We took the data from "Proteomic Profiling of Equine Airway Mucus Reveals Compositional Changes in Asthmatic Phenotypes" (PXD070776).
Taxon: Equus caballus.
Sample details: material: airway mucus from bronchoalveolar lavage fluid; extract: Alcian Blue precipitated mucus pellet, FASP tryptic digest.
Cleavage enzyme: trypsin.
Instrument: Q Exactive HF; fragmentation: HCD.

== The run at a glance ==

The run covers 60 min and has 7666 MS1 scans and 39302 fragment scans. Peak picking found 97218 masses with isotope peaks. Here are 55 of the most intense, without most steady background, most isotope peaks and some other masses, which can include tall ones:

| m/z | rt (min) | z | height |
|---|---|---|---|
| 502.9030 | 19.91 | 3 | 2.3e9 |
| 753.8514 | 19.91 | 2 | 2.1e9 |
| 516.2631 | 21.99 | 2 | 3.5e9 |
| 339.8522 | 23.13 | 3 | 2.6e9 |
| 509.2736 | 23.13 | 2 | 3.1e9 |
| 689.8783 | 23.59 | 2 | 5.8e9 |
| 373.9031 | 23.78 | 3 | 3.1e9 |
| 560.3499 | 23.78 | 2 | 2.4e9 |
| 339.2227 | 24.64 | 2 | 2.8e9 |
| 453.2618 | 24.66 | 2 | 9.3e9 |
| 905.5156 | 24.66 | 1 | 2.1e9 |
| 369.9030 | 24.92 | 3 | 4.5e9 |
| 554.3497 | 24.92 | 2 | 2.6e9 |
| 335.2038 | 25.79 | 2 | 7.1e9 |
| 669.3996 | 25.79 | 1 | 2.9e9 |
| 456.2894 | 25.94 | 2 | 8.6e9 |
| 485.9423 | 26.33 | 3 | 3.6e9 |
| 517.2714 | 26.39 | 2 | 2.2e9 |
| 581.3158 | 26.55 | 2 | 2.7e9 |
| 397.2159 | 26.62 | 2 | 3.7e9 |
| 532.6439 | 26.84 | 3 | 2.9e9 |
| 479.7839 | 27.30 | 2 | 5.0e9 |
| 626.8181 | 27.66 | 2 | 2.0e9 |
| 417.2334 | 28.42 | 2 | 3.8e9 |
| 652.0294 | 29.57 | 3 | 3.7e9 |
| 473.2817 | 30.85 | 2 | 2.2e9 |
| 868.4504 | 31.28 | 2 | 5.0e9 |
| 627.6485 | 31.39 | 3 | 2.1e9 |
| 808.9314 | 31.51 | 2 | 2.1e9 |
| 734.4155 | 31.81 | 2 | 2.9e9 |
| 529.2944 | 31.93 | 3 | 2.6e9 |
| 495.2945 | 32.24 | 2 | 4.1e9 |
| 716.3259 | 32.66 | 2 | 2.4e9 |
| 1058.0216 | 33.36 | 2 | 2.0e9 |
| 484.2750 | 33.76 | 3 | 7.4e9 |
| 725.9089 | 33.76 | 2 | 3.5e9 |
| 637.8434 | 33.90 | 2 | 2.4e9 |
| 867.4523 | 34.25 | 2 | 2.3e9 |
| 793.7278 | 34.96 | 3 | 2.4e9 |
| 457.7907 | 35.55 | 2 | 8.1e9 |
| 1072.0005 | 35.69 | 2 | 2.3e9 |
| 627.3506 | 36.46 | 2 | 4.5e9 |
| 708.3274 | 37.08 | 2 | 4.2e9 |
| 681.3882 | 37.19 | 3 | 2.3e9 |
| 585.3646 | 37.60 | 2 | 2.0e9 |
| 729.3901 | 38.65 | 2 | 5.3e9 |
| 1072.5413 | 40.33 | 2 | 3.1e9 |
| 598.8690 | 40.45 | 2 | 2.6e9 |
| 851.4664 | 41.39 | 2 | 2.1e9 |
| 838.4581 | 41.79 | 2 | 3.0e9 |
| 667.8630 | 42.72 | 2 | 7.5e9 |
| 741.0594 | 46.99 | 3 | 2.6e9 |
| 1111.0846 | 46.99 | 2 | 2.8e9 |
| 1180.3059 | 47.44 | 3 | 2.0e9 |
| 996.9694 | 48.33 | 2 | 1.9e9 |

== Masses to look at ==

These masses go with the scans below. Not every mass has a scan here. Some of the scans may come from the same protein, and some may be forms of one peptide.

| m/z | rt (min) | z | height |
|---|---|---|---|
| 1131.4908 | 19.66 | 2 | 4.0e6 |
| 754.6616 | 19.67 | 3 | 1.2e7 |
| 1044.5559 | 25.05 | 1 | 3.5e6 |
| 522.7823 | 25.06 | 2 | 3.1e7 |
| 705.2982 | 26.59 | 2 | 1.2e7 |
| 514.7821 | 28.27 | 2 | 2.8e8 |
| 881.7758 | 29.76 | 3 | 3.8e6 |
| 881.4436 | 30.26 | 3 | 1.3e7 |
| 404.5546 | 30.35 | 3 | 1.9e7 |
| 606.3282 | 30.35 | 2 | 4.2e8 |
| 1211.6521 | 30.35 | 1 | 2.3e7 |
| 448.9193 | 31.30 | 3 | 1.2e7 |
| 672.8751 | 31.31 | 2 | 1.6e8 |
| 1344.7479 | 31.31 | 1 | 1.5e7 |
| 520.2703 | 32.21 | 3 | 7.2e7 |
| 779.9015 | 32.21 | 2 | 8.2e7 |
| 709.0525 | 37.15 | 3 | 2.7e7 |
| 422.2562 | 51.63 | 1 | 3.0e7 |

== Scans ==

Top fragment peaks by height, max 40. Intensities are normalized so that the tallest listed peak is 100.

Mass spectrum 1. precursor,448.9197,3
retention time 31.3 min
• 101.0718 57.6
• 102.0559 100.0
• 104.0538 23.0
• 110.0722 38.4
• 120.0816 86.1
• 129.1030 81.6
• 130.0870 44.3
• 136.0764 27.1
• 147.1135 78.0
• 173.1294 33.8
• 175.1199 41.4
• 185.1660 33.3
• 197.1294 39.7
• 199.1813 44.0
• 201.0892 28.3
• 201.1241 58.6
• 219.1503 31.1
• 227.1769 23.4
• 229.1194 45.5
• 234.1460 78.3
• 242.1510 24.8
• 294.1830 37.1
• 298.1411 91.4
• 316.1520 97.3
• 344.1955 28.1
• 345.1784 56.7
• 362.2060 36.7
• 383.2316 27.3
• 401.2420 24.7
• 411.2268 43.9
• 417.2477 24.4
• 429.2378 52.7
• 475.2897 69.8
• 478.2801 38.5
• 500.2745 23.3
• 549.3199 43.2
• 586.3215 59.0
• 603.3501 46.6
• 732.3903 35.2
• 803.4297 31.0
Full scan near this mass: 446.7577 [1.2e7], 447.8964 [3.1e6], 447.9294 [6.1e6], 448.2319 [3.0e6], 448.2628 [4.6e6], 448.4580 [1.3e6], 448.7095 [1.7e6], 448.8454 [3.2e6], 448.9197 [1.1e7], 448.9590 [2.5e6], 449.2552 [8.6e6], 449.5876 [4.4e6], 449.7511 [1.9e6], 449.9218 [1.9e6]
Putative peptide: LDSLLAEQLQSK
Chance of being right: 99%
Identified fragments: 101.0718 [imm. Q], 102.0559 [imm. E], 129.1030 [y1-H2O], 130.0870 [y1-NH3], 147.1135 [y1], 199.1813 [internal LL-CO], 201.0892 [internal AE], 201.1241 [a2], 227.1769 [internal LL], 229.1194 [b2], 234.1460 [y2], 242.1510 [internal QL], 298.1411 [b3-H2O], 316.1520 [b3], 344.1955 [y3-H2O], 345.1784 [y3-NH3], 362.2060 [y3], 401.2420 [a4], 411.2268 [b4-H2O], 429.2378 [b4], 475.2897 [y4], 586.3215 [y5-NH3], 603.3501 [y5], 732.3903 [y6], 803.4297 [y7]

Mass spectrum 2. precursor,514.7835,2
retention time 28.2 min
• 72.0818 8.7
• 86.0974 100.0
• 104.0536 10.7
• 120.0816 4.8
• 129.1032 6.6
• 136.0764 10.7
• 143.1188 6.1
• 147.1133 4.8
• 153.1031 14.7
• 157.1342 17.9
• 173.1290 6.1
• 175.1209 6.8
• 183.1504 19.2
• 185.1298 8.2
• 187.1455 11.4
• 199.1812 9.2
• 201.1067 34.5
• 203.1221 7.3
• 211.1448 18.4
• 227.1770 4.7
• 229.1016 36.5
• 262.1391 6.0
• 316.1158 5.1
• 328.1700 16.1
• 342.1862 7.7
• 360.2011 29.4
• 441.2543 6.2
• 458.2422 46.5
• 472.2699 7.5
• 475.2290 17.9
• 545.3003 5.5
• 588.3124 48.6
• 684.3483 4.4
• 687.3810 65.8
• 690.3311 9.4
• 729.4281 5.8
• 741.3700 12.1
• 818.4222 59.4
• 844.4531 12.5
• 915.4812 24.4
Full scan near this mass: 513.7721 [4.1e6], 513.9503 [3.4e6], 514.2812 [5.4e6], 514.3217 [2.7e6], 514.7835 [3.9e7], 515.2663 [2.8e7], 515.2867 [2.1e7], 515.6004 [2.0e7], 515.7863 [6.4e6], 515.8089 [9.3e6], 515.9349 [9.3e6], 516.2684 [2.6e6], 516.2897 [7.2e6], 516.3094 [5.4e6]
Putative peptide: LPMVLDQGR
Chance of being right: 99%
Identified fragments: 72.0818 [imm. V], 86.0974 [imm. L/I], 104.0536 [imm. M], 175.1209 [y1], 183.1504 [a2], 201.1067 [internal PM-CO], 211.1448 [b2], 229.1016 [internal PM], 328.1700 [internal PMV], 342.1862 [b3], 360.2011 [y3], 441.2543 [b4], 458.2422 [y8(2+)], 475.2290 [y4], 588.3124 [y5], 687.3810 [y6], 818.4222 [y7], 915.4812 [y8]

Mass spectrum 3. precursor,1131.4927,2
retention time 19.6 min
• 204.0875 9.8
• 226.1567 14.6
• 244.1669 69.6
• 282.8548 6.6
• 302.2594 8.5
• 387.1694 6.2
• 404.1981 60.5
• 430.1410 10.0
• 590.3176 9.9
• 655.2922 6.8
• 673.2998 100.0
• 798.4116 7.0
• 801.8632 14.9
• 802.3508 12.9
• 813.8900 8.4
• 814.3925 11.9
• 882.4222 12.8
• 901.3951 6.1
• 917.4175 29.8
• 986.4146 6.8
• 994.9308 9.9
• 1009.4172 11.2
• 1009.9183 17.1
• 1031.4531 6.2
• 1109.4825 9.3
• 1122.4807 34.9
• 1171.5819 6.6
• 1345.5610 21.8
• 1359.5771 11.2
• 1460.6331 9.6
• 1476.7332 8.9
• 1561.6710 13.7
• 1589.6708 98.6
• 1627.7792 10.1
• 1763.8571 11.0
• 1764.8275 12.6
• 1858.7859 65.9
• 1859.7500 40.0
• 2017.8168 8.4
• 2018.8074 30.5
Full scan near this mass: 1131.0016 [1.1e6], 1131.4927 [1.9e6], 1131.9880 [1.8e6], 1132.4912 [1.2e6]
Putative peptide: SWQEETRPGC(+57.02)GATEPGDC(+57.02)PK
Chance of being right: 90%
Identified fragments: 226.1567 [y2-H2O], 244.1669 [y2], 387.1694 [y3-NH3], 404.1981 [y3], 430.1410 [internal PGDC(+57.02)], 655.2922 [y6-H2O], 673.2998 [y6], 801.8632 [y15(2+)], 802.3508 [y7], 917.4175 [b7], 986.4146 [y18-NH3(2+)], 994.9308 [y18(2+)], 1009.9183 [b18(2+)], 1031.4531 [y10], 1122.4807 [p-H2O(2+)], 1345.5610 [y13], 1359.5771 [b12], 1460.6331 [b13], 1561.6710 [a14], 1589.6708 [b14], 1858.7859 [b17], 2018.8074 [b18]

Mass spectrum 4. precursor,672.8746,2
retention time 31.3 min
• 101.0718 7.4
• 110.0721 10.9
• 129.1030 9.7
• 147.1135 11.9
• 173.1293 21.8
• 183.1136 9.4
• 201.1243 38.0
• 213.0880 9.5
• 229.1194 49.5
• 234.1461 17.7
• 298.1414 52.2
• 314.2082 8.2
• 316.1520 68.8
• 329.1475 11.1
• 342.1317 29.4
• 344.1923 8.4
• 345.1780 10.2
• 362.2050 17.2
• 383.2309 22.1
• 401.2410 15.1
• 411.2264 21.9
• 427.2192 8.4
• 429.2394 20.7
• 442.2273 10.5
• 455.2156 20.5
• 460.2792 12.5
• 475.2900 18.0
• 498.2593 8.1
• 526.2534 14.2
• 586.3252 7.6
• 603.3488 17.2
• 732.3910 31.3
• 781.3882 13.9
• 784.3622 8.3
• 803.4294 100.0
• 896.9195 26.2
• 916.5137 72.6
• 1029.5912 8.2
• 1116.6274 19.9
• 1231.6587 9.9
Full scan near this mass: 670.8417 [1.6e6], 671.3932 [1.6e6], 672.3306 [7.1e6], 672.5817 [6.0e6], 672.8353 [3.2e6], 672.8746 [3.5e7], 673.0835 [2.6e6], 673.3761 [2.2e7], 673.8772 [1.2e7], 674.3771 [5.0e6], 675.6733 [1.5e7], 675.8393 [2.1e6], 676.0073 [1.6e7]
Same neutral mass as scan 1, at another charge and at about the same time. Shared peaks include scan 1's b4, y1, y2, y3, y4, y5, y6 and y7.
Putative peptide: LDSLLAEQLQSK
Chance of being right: 99%
Identified fragments: 101.0718 [imm. Q], 129.1030 [y1-H2O], 147.1135 [y1], 201.1243 [a2], 229.1194 [b2], 234.1461 [y2], 298.1414 [b3-H2O], 314.2082 [internal SLL], 316.1520 [b3], 329.1475 [internal AEQ], 344.1923 [y3-H2O], 345.1780 [y3-NH3], 362.2050 [y3], 401.2410 [a4], 411.2264 [b4-H2O], 429.2394 [b4], 475.2900 [y4], 586.3252 [y5-NH3], 603.3488 [y5], 732.3910 [y6], 803.4294 [y7], 916.5137 [y8], 1029.5912 [y9], 1116.6274 [y10], 1231.6587 [y11]

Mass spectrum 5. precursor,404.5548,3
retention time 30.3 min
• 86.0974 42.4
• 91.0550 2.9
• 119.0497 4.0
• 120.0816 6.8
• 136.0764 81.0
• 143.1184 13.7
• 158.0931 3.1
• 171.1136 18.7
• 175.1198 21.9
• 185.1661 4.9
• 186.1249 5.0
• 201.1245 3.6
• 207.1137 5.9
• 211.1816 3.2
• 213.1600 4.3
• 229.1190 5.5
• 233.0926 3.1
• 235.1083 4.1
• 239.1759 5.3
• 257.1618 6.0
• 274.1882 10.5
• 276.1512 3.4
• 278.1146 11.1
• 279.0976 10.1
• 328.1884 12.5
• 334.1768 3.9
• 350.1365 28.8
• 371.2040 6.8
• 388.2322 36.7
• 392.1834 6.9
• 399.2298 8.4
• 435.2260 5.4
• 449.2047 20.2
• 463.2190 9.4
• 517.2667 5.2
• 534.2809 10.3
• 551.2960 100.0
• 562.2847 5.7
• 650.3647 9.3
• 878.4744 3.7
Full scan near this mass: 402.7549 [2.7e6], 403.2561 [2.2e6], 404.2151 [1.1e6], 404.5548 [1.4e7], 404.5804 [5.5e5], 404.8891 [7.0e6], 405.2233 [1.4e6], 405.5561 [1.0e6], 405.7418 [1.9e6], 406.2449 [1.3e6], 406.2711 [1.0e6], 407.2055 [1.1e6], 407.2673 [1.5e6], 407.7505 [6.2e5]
Putative peptide: VAYDLVYNVR
Chance of being right: 99%
Identified fragments: 86.0974 [imm. L/I], 136.0764 [imm. Y], 143.1184 [a2], 158.0931 [y1-NH3], 171.1136 [b2], 175.1198 [y1], 185.1661 [internal LV-CO], 201.1245 [internal DL-CO], 207.1137 [internal AY-CO], 213.1600 [internal LV], 229.1190 [internal DL], 235.1083 [internal AY], 257.1618 [y2-NH3], 274.1882 [y2], 276.1512 [y4(2+)], 278.1146 [internal YN], 279.0976 [internal YD], 328.1884 [internal DLV], 334.1768 [b3], 350.1365 [internal AYD], 371.2040 [y3-NH3], 388.2322 [y3], 392.1834 [internal YDL], 449.2047 [b4], 463.2190 [internal AYDL], 551.2960 [y4], 562.2847 [b5], 650.3647 [y5], 878.4744 [y7]

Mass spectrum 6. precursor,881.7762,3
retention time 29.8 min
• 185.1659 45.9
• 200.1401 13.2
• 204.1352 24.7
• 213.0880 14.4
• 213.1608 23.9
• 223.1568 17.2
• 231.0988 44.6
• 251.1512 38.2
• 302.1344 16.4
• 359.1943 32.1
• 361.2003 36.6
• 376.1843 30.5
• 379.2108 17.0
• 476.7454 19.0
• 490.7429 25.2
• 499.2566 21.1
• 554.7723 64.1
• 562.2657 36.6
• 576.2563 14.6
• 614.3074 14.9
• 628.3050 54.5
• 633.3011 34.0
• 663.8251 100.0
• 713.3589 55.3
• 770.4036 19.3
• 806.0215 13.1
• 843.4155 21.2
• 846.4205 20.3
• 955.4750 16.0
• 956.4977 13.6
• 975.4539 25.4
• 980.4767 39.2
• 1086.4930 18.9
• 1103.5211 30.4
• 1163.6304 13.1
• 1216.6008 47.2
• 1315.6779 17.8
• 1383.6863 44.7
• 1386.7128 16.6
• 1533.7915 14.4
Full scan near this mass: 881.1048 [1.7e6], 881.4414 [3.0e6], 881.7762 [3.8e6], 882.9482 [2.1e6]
Putative peptide: TC(+57.02)GTRPGLHQFAVLQENVAWGN(+0.98)GK picked at isotope +2
Chance of being right: 90%
Identified fragments: 185.1659 [internal VL-CO], 204.1352 [y2], 213.1608 [internal VL], 223.1568 [internal LH-CO], 251.1512 [internal LH], 302.1344 [y3-NH3], 376.1843 [y4], 379.2108 [internal LHQ], 490.7429 [b9(2+)], 554.7723 [b10(2+)], 562.2657 [y5], 576.2563 [b5], 628.3050 [b11(2+)], 633.3011 [y6], 663.8251 [b12(2+)], 713.3589 [b13(2+)], 843.4155 [b8], 846.4205 [y8], 955.4750 [b17(2+)], 956.4977 [y17(2+)], 975.4539 [y9], 980.4767 [b9], 1086.4930 [y10-NH3], 1103.5211 [y10], 1216.6008 [y11], 1315.6779 [y12], 1386.7128 [y13], 1533.7915 [y14]

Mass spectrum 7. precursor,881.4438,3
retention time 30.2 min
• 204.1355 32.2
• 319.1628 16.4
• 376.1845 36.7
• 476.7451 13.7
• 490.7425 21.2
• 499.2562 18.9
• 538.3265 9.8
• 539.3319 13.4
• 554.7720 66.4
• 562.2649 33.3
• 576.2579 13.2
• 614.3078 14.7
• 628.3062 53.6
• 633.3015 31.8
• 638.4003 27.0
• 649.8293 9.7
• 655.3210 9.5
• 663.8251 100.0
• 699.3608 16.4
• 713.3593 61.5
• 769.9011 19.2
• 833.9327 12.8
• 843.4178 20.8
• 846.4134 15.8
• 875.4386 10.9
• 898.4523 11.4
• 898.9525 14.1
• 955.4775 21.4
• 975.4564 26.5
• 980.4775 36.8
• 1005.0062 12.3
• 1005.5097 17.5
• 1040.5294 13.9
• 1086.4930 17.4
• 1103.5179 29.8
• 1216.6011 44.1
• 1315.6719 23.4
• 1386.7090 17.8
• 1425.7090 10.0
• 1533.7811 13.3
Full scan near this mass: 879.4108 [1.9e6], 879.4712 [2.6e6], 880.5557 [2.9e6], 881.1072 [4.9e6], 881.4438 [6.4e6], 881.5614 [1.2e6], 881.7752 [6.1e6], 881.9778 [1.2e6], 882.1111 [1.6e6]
Putative peptide: TC(+57.02)GTRPGLHQFAVLQENVAWGN(+0.98)GK picked at isotope +1
Chance of being right: 90%
Identified fragments: 204.1355 [y2], 319.1628 [y3], 376.1845 [y4], 490.7425 [b9(2+)], 554.7720 [b10(2+)], 562.2649 [y5], 576.2579 [b5], 628.3062 [b11(2+)], 633.3015 [y6], 649.8293 [y12-NH3(2+)], 663.8251 [b12(2+)], 713.3593 [b13(2+)], 769.9011 [b14(2+)], 833.9327 [b15(2+)], 843.4178 [b8], 846.4134 [y8], 875.4386 [p-NH3(3+)], 898.4523 [b16(2+)], 898.9525 [b16(2+) iso1], 955.4775 [b17(2+)], 975.4564 [y9], 980.4775 [b9], 1005.0062 [b18(2+)], 1005.5097 [b18(2+) iso1], 1040.5294 [b19(2+)], 1086.4930 [y10-NH3], 1103.5179 [y10], 1216.6011 [y11], 1315.6719 [y12], 1386.7090 [y13], 1425.7090 [b13], 1533.7811 [y14]

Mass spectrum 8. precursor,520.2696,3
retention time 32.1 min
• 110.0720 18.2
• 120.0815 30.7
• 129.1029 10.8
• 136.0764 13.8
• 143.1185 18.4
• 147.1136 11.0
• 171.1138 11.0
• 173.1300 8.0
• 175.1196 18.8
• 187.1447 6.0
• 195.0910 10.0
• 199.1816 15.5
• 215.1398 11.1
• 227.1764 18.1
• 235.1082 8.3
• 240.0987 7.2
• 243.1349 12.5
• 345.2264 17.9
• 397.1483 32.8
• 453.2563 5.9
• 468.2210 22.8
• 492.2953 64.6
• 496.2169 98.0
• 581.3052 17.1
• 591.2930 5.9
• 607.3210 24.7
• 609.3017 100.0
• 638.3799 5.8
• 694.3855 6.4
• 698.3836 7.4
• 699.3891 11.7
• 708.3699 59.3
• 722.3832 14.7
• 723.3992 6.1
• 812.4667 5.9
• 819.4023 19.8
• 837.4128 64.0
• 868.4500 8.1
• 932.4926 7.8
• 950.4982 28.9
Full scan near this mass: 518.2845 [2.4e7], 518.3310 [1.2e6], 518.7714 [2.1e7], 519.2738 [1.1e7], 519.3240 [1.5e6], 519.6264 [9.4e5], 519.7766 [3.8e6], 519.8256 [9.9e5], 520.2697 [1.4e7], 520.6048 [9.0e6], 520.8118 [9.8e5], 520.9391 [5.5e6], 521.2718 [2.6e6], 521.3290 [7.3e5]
Putative peptide: HGSDVIIETDFGLR
Chance of being right: 99%
Identified fragments: 110.0720 [imm. H], 120.0815 [imm. F], 143.1185 [internal GL-CO], 171.1138 [internal GL], 175.1196 [y1], 195.0910 [b2], 199.1816 [internal II-CO], 215.1398 [internal IE-CO], 227.1764 [internal II], 243.1349 [internal IE], 345.2264 [y3], 397.1483 [b4], 468.2210 [a5], 492.2953 [y4], 496.2169 [b5], 581.3052 [a6], 591.2930 [b6-H2O], 607.3210 [y5], 609.3017 [b6], 708.3699 [y6], 722.3832 [b7], 819.4023 [y7-H2O], 837.4128 [y7], 932.4926 [y8-H2O], 950.4982 [y8]

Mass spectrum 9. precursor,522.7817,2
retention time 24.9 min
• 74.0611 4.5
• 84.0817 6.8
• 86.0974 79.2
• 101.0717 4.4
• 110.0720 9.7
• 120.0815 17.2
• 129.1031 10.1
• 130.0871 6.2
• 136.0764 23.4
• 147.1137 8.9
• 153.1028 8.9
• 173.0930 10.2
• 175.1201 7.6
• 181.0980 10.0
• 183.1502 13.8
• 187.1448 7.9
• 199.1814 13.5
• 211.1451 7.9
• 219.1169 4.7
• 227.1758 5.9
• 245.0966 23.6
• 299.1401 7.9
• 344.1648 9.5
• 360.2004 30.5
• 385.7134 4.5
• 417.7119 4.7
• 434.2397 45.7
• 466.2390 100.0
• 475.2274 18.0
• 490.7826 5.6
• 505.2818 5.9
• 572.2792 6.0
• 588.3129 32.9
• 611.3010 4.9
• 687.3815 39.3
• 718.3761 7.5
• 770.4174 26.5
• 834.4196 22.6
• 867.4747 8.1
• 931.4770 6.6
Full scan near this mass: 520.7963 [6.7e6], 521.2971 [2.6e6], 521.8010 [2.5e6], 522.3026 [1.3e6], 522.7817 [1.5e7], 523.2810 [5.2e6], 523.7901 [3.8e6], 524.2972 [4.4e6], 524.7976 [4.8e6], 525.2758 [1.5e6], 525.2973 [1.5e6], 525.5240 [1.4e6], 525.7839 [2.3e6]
Compared with scan 2, the neutral mass is about 16.00 Da heavier. Recurring here: that scan's b2, y1, y3, y4, y5 and y6. Moved by the same mass, divided by the ion's charge: that scan's y7 to 834.4196, y8 to 931.4770, y8(2+) to 466.2390.
Putative peptide: LPM(+15.99)VLDQGR
Chance of being right: 99%
Identified fragments: 86.0974 [imm. L/I], 101.0717 [imm. Q], 175.1201 [y1], 183.1502 [a2], 211.1451 [b2], 245.0966 [internal PM(+15.99)], 344.1648 [internal PM(+15.99)V], 360.2004 [y3], 385.7134 [y7-CH4SO(2+)], 417.7119 [y7(2+)], 434.2397 [y8-CH4SO(2+)], 466.2390 [y8(2+)], 475.2274 [y4], 490.7826 [p-CH4SO(2+)], 572.2792 [internal PM(+15.99)VLD], 588.3129 [y5], 687.3815 [y6], 770.4174 [y7-CH4SO], 834.4196 [y7], 867.4747 [y8-CH4SO], 931.4770 [y8]

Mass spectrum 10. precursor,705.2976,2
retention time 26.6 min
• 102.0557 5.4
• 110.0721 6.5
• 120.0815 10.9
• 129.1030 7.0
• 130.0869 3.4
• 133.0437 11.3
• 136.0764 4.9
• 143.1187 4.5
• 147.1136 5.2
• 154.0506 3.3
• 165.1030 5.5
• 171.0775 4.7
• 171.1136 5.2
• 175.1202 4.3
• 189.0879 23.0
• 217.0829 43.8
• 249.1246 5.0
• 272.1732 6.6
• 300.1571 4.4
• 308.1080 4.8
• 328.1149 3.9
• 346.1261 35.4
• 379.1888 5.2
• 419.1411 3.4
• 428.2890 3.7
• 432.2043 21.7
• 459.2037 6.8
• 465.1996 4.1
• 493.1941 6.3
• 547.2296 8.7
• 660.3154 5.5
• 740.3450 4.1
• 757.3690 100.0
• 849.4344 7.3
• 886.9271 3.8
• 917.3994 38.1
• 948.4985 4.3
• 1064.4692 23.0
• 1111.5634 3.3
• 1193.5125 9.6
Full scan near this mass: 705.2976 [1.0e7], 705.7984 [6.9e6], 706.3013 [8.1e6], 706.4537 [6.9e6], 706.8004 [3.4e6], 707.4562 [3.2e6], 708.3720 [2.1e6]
Putative peptide: SEEFC(+57.02)PLDC(+57.02)PR
Chance of being right: 99%
Identified fragments: 102.0557 [imm. E], 120.0815 [imm. F], 133.0437 [imm. C(cam)], 175.1202 [y1], 189.0879 [a2], 217.0829 [b2], 272.1732 [y2], 308.1080 [internal FC(+57.02)], 328.1149 [b3-H2O], 346.1261 [b3], 379.1888 [y6(2+)], 432.2043 [y3], 459.2037 [y7(2+)], 465.1996 [a4], 493.1941 [b4], 547.2296 [y4], 660.3154 [y5], 740.3450 [y6-NH3], 757.3690 [y6], 917.3994 [y7], 1064.4692 [y8], 1193.5125 [y9]

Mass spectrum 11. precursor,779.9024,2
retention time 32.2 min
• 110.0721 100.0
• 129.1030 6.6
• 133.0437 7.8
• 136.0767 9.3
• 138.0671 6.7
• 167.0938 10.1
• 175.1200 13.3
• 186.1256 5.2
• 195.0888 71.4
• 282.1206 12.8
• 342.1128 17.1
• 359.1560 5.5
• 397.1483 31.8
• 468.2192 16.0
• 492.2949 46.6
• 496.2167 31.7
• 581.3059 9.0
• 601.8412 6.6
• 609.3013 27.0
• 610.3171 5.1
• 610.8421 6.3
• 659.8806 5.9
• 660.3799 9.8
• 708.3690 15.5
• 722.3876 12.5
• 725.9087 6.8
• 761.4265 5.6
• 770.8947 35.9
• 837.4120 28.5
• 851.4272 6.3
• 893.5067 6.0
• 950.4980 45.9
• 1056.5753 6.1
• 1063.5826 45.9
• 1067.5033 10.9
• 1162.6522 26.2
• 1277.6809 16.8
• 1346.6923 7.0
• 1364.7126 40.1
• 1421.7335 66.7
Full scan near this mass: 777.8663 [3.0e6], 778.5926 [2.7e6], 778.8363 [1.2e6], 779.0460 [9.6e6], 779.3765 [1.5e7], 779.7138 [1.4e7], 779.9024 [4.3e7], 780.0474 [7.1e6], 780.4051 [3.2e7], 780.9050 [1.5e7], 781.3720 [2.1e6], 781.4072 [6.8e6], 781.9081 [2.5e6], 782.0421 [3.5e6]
The same neutral mass as scan 8, in a different charge state and at about the same time. The peaks in common include that scan's b5, b6, b7, y1, y4, y6, y7 and y8.
Putative peptide: HGSDVIIETDFGLR
Chance of being right: 99%
Identified fragments: 110.0721 [imm. H], 167.0938 [a2], 175.1200 [y1], 195.0888 [b2], 282.1206 [b3], 359.1560 [internal GSDV], 397.1483 [b4], 468.2192 [a5], 492.2949 [y4], 496.2167 [b5], 581.3059 [a6], 609.3013 [b6], 708.3690 [y6], 722.3876 [b7], 770.8947 [p-H2O(2+)], 837.4120 [y7], 851.4272 [b8], 950.4980 [y8], 1063.5826 [y9], 1067.5033 [b10], 1162.6522 [y10], 1277.6809 [y11], 1346.6923 [y12-H2O], 1364.7126 [y12], 1421.7335 [y13]

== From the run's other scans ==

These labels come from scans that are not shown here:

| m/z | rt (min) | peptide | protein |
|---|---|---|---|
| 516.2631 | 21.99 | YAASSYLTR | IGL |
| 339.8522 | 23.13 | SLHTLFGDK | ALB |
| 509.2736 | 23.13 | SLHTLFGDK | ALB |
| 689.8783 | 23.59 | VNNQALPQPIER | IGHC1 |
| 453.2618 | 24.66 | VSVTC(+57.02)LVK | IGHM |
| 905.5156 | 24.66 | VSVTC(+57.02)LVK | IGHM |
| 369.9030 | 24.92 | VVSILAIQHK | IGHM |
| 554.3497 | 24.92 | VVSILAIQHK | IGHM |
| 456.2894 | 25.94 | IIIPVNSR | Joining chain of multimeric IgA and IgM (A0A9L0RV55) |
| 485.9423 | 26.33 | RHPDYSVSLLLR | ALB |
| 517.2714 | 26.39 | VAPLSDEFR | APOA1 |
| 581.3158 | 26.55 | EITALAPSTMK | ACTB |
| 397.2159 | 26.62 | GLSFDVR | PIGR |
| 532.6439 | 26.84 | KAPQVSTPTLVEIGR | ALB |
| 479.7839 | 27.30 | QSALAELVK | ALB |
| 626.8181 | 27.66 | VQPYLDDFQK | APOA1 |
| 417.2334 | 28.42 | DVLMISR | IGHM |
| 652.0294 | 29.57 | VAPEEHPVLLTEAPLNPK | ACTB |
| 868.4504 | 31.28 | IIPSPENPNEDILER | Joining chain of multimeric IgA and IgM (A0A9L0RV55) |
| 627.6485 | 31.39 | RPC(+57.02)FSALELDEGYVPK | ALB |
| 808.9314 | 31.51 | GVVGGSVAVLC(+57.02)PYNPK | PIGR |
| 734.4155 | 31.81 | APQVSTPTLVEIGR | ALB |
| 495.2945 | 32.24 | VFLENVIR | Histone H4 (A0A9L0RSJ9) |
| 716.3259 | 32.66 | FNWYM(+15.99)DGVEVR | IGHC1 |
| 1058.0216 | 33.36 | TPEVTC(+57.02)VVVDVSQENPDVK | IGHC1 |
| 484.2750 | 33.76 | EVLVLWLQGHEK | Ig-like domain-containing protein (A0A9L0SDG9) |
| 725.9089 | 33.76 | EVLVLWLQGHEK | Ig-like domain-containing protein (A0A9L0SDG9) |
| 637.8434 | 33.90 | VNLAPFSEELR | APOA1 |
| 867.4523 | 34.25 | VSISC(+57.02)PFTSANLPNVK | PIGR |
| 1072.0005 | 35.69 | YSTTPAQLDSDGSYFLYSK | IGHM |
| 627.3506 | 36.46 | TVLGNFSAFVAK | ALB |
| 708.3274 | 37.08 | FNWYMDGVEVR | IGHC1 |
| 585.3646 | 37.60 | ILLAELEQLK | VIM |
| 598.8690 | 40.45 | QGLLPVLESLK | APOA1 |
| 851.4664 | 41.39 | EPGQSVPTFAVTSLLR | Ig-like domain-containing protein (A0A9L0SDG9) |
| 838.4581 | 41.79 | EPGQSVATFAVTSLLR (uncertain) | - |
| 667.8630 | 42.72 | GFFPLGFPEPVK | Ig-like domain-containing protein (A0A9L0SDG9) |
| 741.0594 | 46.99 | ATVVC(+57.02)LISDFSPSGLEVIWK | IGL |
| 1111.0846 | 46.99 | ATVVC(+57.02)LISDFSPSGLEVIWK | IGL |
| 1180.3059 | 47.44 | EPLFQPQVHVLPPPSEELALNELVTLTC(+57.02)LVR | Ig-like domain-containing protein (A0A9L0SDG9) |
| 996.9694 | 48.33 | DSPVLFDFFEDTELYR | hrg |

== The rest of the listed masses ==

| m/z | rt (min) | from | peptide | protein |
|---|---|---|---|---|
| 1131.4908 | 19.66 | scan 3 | SWQEETRPGC(+57.02)GATEPGDC(+57.02)PK | FCGBP |
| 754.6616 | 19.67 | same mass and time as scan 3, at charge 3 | SWQEETRPGC(+57.02)GATEPGDC(+57.02)PK | FCGBP |
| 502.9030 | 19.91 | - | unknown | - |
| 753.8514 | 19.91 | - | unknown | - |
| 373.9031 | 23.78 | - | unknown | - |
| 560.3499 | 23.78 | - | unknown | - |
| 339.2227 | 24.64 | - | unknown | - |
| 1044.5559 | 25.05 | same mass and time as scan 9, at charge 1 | LPM(+15.99)VLDQGR | FCGBP |
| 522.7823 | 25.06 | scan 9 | LPM(+15.99)VLDQGR | FCGBP |
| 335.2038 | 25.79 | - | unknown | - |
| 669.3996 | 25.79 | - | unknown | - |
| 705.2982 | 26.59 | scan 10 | SEEFC(+57.02)PLDC(+57.02)PR | FCGBP |
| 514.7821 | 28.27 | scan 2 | LPMVLDQGR | FCGBP |
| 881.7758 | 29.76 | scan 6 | TC(+57.02)GTRPGLHQFAVLQENVAWGN(+0.98)GK picked at isotope +2 | FCGBP |
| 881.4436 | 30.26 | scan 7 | TC(+57.02)GTRPGLHQFAVLQENVAWGN(+0.98)GK picked at isotope +1 | FCGBP |
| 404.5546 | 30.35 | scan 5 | VAYDLVYNVR | FCGBP |
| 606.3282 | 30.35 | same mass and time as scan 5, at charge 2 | VAYDLVYNVR | FCGBP |
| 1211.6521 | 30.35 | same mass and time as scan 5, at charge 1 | VAYDLVYNVR | FCGBP |
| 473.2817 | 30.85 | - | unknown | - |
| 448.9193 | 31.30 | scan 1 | LDSLLAEQLQSK | FCGBP |
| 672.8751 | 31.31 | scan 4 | LDSLLAEQLQSK | FCGBP |
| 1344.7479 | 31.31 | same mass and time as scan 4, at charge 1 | LDSLLAEQLQSK | FCGBP |
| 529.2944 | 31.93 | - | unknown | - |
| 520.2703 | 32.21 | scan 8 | HGSDVIIETDFGLR | FCGBP |
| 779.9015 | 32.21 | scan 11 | HGSDVIIETDFGLR | FCGBP |
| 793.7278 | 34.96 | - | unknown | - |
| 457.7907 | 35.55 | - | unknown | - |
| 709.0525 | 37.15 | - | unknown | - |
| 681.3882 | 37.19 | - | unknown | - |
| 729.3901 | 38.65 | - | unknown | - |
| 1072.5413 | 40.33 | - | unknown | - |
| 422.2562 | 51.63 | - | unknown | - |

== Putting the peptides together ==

- Scans 1, 2, 3, 4, 5, 6, 7, 8, 9, 10 and 11: 7 peptides of Fc gamma binding protein (FCGBP, A0A3Q2I7S8). These scans cover residues 734-765, 831-841, 984-1007, 1041-1049 and 1055-1078 of its 2702 residues.